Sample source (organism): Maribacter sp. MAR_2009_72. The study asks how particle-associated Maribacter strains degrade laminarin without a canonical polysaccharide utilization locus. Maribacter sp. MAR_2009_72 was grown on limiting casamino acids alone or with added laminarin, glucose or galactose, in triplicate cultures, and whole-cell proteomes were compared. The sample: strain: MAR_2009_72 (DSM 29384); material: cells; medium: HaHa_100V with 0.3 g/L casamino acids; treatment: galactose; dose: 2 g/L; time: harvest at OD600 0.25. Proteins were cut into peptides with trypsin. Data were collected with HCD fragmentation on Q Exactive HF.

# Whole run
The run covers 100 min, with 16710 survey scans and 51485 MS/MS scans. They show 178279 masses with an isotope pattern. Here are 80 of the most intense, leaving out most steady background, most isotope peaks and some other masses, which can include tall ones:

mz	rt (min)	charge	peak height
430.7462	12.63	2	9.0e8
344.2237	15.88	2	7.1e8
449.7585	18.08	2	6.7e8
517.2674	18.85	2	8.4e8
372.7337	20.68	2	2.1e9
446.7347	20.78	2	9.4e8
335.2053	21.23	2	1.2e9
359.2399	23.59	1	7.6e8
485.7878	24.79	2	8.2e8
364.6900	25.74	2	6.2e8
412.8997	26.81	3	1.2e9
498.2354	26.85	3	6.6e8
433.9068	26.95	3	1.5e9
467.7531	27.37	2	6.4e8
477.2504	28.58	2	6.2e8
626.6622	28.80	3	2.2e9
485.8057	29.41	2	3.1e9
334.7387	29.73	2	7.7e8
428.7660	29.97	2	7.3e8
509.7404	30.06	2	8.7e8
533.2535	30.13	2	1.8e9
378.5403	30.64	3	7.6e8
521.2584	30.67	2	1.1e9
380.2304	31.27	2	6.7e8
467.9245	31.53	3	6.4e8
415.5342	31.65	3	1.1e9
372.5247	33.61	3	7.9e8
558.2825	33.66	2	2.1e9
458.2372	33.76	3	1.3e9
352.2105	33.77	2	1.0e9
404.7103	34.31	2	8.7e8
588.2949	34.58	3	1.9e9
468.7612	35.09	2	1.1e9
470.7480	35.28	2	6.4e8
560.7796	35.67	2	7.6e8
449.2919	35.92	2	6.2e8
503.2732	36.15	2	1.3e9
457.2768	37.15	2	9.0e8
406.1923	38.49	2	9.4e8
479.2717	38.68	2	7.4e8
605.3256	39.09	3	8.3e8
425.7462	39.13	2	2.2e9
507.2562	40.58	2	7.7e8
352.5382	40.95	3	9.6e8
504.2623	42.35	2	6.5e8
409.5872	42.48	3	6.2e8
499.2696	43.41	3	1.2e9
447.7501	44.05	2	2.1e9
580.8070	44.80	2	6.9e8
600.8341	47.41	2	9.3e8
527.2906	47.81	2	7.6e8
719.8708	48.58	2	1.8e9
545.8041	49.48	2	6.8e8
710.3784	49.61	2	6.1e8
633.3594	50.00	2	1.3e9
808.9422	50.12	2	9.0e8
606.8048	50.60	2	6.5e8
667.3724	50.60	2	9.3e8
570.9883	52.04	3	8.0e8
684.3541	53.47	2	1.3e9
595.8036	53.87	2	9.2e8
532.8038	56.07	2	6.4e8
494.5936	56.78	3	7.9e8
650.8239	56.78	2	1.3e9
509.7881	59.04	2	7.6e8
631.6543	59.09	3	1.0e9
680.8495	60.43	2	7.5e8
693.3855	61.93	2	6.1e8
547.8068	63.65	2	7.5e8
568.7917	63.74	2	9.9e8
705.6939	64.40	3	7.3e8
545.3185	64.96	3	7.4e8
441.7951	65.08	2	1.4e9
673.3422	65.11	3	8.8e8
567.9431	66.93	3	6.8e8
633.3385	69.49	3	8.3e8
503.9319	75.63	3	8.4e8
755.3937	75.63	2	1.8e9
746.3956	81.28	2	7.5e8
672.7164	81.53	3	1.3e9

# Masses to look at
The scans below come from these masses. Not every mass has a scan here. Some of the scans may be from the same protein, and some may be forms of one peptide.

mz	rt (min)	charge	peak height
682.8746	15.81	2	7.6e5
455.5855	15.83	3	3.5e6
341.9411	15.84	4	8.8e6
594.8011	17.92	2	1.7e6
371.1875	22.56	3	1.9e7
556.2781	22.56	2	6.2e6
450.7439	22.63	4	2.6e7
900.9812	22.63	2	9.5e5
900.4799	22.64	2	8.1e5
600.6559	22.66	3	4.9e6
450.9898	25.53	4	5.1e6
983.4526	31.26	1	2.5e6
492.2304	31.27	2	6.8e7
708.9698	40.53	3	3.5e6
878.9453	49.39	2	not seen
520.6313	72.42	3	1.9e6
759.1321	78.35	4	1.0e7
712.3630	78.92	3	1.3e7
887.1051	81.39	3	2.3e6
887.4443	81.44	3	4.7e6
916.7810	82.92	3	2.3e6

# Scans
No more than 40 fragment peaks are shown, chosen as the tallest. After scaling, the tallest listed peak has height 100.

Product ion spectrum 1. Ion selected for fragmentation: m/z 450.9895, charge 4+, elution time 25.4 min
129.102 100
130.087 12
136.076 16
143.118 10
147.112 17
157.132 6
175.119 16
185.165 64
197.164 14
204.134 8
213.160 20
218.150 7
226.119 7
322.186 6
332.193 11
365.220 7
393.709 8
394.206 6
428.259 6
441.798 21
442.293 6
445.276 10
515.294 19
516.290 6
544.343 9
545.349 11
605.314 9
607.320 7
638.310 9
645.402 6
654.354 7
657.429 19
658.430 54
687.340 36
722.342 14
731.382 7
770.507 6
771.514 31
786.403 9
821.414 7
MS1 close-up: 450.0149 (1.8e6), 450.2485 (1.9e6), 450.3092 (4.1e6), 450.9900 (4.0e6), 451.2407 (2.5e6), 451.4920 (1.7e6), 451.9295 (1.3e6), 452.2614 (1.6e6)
Proposed sequence: VIANKPGHYVN[Deamidated]NQFAK
How sure: 90%
Other contenders: none close
Interpreted peaks: {"129.102": "y1-H2O", "185.165": "a2", "213.160": "b2", "147.112": "y1", "136.076": "Y immonium", "722.342": "y6", "130.087": "y1-NH3", "332.193": "b7-NH3 2+", "638.310": "y11 2+", "821.414": "y7", "365.220": "y3", "218.150": "y2", "607.320": "y5"}

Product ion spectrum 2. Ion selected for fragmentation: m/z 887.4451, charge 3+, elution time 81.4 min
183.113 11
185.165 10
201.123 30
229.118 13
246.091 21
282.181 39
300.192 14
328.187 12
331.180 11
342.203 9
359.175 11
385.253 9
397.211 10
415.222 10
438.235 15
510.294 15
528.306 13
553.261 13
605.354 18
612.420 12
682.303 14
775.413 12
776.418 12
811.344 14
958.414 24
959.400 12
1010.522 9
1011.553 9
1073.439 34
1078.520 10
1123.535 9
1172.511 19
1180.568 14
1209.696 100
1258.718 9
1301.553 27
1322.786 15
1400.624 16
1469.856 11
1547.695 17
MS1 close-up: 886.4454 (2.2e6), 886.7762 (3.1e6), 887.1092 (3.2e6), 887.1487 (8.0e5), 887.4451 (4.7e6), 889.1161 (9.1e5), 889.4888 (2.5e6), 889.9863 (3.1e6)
Proposed sequence: ISVLDILDNKFVEVDFEEDYQK isolated at M+2
How sure: 98%
Other contenders: none close
Interpreted peaks: {"282.181": "b3-H2O", "1073.439": "y8", "201.123": "b2", "1301.553": "y10", "958.414": "y7", "1172.511": "y9", "1547.695": "y12", "1400.624": "y11", "438.235": "y3", "510.294": "b5-H2O", "682.303": "y5", "300.192": "b3", "811.344": "y6", "553.261": "y4", "229.118": "int LD", "528.306": "b5", "328.187": "int VLD", "183.113": "b2-H2O", "415.222": "int SVLD", "1123.535": "y18 2+", "1258.718": "b11", "342.203": "int LDI"}

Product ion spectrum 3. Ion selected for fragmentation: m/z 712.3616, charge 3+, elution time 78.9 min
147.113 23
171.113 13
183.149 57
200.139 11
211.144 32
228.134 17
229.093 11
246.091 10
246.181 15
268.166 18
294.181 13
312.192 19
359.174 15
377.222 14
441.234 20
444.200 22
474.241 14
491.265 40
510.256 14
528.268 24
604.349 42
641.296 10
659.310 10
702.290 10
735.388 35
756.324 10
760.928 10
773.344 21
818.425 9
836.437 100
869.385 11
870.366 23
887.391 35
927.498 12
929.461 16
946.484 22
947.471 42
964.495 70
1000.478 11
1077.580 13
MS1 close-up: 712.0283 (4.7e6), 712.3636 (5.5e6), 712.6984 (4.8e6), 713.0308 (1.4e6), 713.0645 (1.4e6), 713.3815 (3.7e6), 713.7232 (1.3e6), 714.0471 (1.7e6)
Proposed sequence: none found

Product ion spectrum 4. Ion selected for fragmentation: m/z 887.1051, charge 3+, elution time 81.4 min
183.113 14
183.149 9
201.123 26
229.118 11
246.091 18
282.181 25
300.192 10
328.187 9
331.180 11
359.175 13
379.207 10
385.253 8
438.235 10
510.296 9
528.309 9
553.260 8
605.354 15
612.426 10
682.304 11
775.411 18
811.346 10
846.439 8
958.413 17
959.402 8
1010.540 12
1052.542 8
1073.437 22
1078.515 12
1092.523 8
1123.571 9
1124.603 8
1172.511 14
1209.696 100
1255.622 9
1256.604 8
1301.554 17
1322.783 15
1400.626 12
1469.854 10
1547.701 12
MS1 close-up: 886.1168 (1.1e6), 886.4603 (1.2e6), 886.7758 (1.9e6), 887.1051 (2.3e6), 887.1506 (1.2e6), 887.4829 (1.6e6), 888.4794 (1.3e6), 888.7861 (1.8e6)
Proposed sequence: ISVLDILDN[Deamidated]KFVEVDFEEDYQK
How sure: 75%
Other contenders: ISVLDILDNKFVEVDFEEDYQK isolated at M+1 (confidence 15%)
Interpreted peaks for the leading candidate: {"201.123": "b2", "282.181": "b3-H2O", "1073.437": "y8", "1301.554": "y10", "958.413": "y7", "183.113": "b2-H2O", "1172.511": "y9", "1400.626": "y11", "1547.701": "y12", "682.304": "y5", "811.346": "y6", "438.235": "y3", "300.192": "b3", "328.187": "int VLD", "528.309": "b5", "510.296": "b5-H2O", "553.260": "y4"}

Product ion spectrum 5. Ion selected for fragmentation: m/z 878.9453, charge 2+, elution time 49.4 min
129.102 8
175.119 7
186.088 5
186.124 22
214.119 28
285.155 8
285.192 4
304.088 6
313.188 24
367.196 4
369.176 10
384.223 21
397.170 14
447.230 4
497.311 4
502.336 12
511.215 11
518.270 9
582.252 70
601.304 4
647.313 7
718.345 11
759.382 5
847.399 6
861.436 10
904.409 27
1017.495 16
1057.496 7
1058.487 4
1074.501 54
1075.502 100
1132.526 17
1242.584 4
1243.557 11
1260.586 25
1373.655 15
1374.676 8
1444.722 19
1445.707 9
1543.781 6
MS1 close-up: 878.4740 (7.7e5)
Proposed sequence: NVVAIQDLGEAEAGNTR
How sure: 99%
Other contenders: none close
Interpreted peaks: {"214.119": "b2", "904.409": "y9", "1260.586": "y12", "313.188": "b3", "186.124": "a2", "384.223": "b4", "1444.722": "y14", "1132.526": "y11", "1017.495": "y10", "1373.655": "y13", "1243.557": "y12-NH3", "718.345": "y7", "518.270": "y5", "647.313": "y6", "175.119": "y1", "847.399": "y8", "1543.781": "y15", "285.192": "a3", "497.311": "b5", "367.196": "b4-NH3", "1242.584": "y12-H2O", "447.230": "y4"}

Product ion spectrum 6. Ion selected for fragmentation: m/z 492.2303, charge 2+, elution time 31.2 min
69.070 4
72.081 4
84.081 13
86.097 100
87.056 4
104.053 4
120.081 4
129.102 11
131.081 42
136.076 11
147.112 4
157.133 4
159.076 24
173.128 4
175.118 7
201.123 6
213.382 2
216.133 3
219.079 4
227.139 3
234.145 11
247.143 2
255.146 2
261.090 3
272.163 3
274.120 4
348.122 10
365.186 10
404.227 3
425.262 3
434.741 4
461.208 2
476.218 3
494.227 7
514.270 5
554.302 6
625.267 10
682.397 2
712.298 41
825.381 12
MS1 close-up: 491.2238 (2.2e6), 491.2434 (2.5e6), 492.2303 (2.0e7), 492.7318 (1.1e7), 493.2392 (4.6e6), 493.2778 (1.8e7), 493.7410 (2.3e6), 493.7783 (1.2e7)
Proposed sequence: SAISMEMSK
How sure: 99%
Other contenders: none close
Protein: Sec translocon accessory complex subunit YajC (yajC, A0A223V1M1, Maribacter cobaltidurans)
Interpreted peaks: {"86.097": "L/I immonium", "131.081": "a2", "712.298": "y6", "159.076": "b2", "84.081": "K-NH3 immonium", "825.381": "y7", "129.102": "y1-H2O", "234.145": "y2", "348.122": "int SME", "365.186": "y3", "625.267": "y5", "494.227": "y4", "201.123": "int IS", "219.079": "int SM", "147.112": "y1", "104.053": "M immonium", "173.128": "int IS-CO", "476.218": "y4-H2O", "272.163": "b3", "261.090": "int ME", "216.133": "y2-H2O", "461.208": "int ISME"}

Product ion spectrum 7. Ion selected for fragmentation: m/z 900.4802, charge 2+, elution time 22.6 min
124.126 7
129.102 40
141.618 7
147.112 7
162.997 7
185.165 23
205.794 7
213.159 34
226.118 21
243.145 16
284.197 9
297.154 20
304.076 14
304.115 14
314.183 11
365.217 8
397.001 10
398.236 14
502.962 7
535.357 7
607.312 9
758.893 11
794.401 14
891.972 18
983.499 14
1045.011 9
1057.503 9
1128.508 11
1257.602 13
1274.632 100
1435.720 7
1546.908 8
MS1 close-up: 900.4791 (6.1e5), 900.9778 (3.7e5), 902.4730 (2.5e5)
Compared with scan 1, this peptide measures about 0.98 Da lighter. Recurring here: that scan's b2, y1, y3 and y5.
Proposed sequence: VIANKPGHYVNNQFAK
How sure: 99%
Other contenders: none close
Interpreted peaks: {"1274.632": "y11", "129.102": "y1-H2O", "213.159": "b2", "185.165": "a2", "891.972": "precursor-NH3 2+", "243.145": "int NK", "983.499": "y8", "794.401": "y14 2+", "398.236": "b4", "1257.602": "y11-NH3", "758.893": "y13 2+", "314.183": "int ANK", "607.312": "y5", "284.197": "b3", "365.217": "y3", "1435.720": "b13", "147.112": "y1"}

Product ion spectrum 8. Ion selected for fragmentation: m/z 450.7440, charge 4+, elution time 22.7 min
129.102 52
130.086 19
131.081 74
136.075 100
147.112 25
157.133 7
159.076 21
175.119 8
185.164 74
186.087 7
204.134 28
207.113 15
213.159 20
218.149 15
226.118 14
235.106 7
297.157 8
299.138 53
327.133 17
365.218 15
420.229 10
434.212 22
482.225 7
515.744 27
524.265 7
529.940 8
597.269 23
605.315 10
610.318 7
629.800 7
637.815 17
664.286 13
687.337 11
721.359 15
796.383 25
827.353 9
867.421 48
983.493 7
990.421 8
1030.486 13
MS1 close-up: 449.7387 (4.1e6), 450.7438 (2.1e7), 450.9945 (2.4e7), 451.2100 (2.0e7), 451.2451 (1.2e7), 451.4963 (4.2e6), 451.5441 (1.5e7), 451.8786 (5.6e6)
Same neutral mass as scan 7, at another charge and at about the same time. Shared peaks include scan 7's b2, y1, y3 and y8.
Proposed sequence: VIANKPGHYVNNQFAK
How sure: 90%
Other contenders: none close
Interpreted peaks: {"136.075": "Y immonium", "185.164": "a2", "129.102": "y1-H2O", "147.112": "y1", "213.159": "b2", "130.086": "y1-NH3", "637.815": "y11 2+", "218.149": "y2", "365.218": "y3", "721.359": "y6", "529.940": "y14 3+", "983.493": "y8"}

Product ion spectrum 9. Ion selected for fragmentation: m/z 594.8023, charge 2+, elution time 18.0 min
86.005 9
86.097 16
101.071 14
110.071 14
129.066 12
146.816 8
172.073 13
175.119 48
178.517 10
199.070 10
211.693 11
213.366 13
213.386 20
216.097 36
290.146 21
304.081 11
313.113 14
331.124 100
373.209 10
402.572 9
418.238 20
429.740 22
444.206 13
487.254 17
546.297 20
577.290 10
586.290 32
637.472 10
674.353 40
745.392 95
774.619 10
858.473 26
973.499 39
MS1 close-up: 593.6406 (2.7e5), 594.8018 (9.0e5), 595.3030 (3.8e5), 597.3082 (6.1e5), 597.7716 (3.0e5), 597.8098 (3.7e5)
Proposed sequence: TNDLAQQKDR
How sure: 99%
Other contenders: none close
Interpreted peaks: {"331.124": "b3", "745.392": "y6", "175.119": "y1", "674.353": "y5", "973.499": "y8", "216.097": "b2", "586.290": "precursor-NH3 2+", "858.473": "y7", "429.740": "y7 2+", "290.146": "y2", "546.297": "y4", "418.238": "y3", "487.254": "y8 2+", "86.097": "L/I immonium", "313.113": "b3-H2O", "101.071": "Q immonium", "444.206": "b4", "199.070": "b2-NH3"}

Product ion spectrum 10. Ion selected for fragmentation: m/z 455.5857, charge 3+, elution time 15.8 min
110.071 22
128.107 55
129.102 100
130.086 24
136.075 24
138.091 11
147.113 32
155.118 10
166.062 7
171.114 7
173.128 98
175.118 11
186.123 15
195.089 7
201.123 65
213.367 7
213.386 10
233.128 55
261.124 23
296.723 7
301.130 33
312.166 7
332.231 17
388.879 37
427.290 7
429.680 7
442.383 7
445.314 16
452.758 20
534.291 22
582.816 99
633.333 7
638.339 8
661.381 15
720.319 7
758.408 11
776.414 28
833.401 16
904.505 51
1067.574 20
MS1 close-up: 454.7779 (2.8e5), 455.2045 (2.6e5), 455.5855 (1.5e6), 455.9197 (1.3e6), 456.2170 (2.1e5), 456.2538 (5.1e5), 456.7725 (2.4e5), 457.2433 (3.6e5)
Proposed sequence: VTPYKDSELGKK
How sure: 99%
Other contenders: none close
Interpreted peaks: {"129.102": "y1-H2O", "582.816": "y10 2+", "173.128": "a2", "201.123": "b2", "233.128": "int PY-CO", "904.505": "y8", "388.879": "y10 3+", "147.113": "y1", "776.414": "y7", "130.086": "y1-NH3", "136.075": "Y immonium", "261.124": "int PY", "534.291": "y9 2+", "452.758": "y8 2+", "1067.574": "y9", "332.231": "y3", "445.314": "y4", "661.381": "y6", "186.123": "int GK", "758.408": "y7-H2O", "720.319": "int PYKDSE", "171.114": "int LG"}

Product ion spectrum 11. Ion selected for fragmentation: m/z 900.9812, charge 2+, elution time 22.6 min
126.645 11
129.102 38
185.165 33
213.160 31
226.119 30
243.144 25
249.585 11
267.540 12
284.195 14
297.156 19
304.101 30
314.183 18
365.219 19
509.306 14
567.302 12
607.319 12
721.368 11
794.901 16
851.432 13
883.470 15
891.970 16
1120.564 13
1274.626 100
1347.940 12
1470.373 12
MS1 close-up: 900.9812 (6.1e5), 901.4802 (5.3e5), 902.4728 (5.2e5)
Proposed sequence: VIANKPGHYVNNQFAK isolated at M+1
How sure: 70%
Other contenders: VIAN[Deamidated]KPGHYVNNQFAK (confidence 20%)
Interpreted peaks for the leading candidate: {"1274.626": "y11", "129.102": "y1-H2O", "185.165": "a2", "213.160": "b2", "243.144": "int NK", "365.219": "y3", "314.183": "int ANK", "891.970": "precursor-NH3 2+", "284.195": "b3", "509.306": "b5-NH3", "1120.564": "y9", "607.319": "y5", "721.368": "y6"}

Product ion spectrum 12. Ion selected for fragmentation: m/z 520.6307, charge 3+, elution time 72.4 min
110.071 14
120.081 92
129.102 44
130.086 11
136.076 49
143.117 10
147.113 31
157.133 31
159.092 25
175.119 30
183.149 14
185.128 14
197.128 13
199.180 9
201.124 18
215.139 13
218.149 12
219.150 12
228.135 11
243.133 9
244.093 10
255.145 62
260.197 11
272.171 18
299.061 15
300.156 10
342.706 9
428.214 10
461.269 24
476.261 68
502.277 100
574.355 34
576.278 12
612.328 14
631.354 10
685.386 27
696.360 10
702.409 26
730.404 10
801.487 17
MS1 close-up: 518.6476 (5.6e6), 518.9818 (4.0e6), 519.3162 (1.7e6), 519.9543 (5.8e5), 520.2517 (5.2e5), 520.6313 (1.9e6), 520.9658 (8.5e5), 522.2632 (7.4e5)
Proposed sequence: none found

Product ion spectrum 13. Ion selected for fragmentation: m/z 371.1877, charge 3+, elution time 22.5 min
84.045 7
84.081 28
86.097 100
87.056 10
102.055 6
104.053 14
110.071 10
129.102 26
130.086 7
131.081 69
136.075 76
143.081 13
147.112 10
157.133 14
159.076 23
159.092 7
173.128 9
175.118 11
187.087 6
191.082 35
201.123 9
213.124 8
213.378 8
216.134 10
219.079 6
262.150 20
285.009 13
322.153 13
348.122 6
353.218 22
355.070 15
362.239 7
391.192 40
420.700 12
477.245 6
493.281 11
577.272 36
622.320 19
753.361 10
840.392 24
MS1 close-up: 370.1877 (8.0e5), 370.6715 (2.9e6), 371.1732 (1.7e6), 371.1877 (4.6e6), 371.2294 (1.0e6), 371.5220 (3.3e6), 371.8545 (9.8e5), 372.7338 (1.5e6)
Against scan 6, the neutral mass is about 128.10 Da heavier. The peaks in common include that scan's b2 and y1. Moved by the same mass: scan 6's y2 to 362.239 (y3 here), y3 to 493.281 (y4 here), y4 to 622.320 (y5 here), y5 to 753.361 (y6 here), y6 to 840.392 (y7 here).
Proposed sequence: SAISMEMSKK
How sure: 99%
Other contenders: none close
Protein: Sec translocon accessory complex subunit YajC (yajC, A0A223V1M1, Maribacter cobaltidurans)
Interpreted peaks: {"86.097": "L/I immonium", "131.081": "a2", "191.082": "int SM-CO", "84.081": "K-NH3 immonium", "129.102": "y1-H2O", "840.392": "y7", "159.076": "b2", "622.320": "y5", "104.053": "M immonium", "420.700": "y7 2+", "493.281": "y4", "147.112": "y1", "753.361": "y6", "216.134": "int SK", "201.123": "int IS", "173.128": "int IS-CO", "84.045": "E-H2O immonium", "362.239": "y3", "130.086": "y1-NH3", "219.079": "int SM", "477.245": "y8 2+", "102.055": "E immonium", "348.122": "int SME"}

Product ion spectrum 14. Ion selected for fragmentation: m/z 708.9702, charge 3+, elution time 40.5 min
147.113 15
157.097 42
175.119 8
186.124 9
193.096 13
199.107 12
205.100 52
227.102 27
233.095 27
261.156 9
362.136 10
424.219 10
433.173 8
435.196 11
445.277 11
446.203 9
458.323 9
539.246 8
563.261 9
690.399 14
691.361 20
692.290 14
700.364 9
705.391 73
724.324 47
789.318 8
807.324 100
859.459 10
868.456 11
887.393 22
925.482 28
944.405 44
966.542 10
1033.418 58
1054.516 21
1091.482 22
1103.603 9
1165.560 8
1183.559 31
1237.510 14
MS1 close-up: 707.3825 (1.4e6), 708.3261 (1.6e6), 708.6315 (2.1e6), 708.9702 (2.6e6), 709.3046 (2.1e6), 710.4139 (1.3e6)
Proposed sequence: RYDQEDPEFGYGQDNYK isolated at M+1
How sure: 99%
Other contenders: none close
Interpreted peaks: {"807.324": "b6", "1033.418": "b8", "724.324": "y6", "944.405": "y8", "227.102": "int PE", "1091.482": "y9", "887.393": "y7", "147.113": "y1", "692.290": "b5", "1237.510": "b10", "199.107": "int PE-CO", "435.196": "b3", "424.219": "y3", "563.261": "b4", "539.246": "y4", "789.318": "b6-H2O"}

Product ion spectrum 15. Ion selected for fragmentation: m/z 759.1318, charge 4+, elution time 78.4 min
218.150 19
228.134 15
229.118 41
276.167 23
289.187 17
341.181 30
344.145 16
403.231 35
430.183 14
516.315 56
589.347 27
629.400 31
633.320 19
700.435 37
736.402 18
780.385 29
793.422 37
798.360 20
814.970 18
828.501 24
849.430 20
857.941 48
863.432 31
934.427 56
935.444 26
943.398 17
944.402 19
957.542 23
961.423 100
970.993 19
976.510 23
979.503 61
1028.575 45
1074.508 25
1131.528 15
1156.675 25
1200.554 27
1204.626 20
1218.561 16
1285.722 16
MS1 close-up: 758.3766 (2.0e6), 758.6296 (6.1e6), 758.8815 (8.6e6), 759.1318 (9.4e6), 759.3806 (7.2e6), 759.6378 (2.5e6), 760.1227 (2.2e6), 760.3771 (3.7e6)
Proposed sequence: DLDNPDKYIGSVENWEKAEQAIINAAK isolated at M+2
How sure: 99%
Other contenders: none close
Interpreted peaks: {"961.423": "b8", "979.503": "y18 2+", "516.315": "y5", "857.941": "y15 2+", "1028.575": "y10", "229.118": "b2", "793.422": "y14 2+", "700.435": "y7", "403.231": "y4", "629.400": "y6", "341.181": "int PDK", "1200.554": "b11-H2O", "1074.508": "b9", "1156.675": "y11", "828.501": "y8", "957.542": "y9", "798.360": "b7", "849.430": "y15-NH3 2+", "218.150": "y2", "970.993": "y18-NH3 2+", "944.402": "b8-NH3", "736.402": "y13 2+", "289.187": "y3", "1218.561": "b11", "344.145": "b3", "1285.722": "y12", "228.134": "int IN", "1131.528": "b10"}

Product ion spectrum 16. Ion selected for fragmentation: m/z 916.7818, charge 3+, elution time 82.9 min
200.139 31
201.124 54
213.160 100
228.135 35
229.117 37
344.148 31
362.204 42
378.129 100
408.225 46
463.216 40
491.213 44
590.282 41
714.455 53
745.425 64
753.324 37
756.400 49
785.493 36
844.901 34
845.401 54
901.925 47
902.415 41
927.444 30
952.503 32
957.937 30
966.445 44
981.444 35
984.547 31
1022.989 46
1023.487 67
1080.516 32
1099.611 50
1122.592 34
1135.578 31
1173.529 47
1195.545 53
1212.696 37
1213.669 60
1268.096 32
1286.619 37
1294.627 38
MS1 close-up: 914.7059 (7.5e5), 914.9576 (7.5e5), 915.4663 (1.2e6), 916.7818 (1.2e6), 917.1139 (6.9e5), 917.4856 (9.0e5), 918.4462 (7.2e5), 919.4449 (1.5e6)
Proposed sequence: VIFDDIIENGPFTLMDKFEDNFK isolated at M+1
How sure: 90%
Other contenders: none close
Interpreted peaks: {"213.160": "b2", "378.129": "int FDD", "1023.487": "y17 2+ M+1", "845.401": "y14 2+ M+1", "1173.529": "y9", "901.925": "y15 2+", "408.225": "y3", "1022.989": "y17 2+", "491.213": "int IFDD", "966.445": "y16 2+", "590.282": "b5", "1286.619": "y10", "844.901": "y14 2+", "1268.096": "y21 2+", "344.148": "int DDI", "957.937": "y16-NH3 2+"}

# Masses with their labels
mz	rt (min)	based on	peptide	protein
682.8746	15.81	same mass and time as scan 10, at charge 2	VTPYKDSELGKK	-
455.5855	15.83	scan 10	VTPYKDSELGKK	-
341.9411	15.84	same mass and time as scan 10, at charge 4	VTPYKDSELGKK	-
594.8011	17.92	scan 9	TNDLAQQKDR	-
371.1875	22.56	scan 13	SAISMEMSKK	yajC
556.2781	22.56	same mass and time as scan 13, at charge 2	SAISMEMSKK	yajC
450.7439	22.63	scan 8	VIANKPGHYVNNQFAK	-
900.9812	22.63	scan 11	VIANKPGHYVNNQFAK isolated at M+1 (uncertain)	-
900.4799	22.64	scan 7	VIANKPGHYVNNQFAK	-
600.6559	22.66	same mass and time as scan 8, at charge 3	VIANKPGHYVNNQFAK	-
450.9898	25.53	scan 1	VIANKPGHYVN[Deamidated]NQFAK	-
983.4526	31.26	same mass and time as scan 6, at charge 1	SAISMEMSK	yajC
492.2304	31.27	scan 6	SAISMEMSK	yajC
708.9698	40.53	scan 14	RYDQEDPEFGYGQDNYK isolated at M+1	-
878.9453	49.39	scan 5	NVVAIQDLGEAEAGNTR	-
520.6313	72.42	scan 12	no label	-
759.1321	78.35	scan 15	DLDNPDKYIGSVENWEKAEQAIINAAK isolated at M+2	-
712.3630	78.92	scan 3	no label	-
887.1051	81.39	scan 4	ISVLDILDN[Deamidated]KFVEVDFEEDYQK (uncertain)	-
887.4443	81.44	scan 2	ISVLDILDNKFVEVDFEEDYQK isolated at M+2	-
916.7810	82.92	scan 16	VIFDDIIENGPFTLMDKFEDNFK isolated at M+1	-

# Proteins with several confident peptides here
- Scans 6 and 13: 2 peptides of Sec translocon accessory complex subunit YajC (yajC, A0A223V1M1, Maribacter cobaltidurans). These scans cover residues 79-88 of its 95 residues.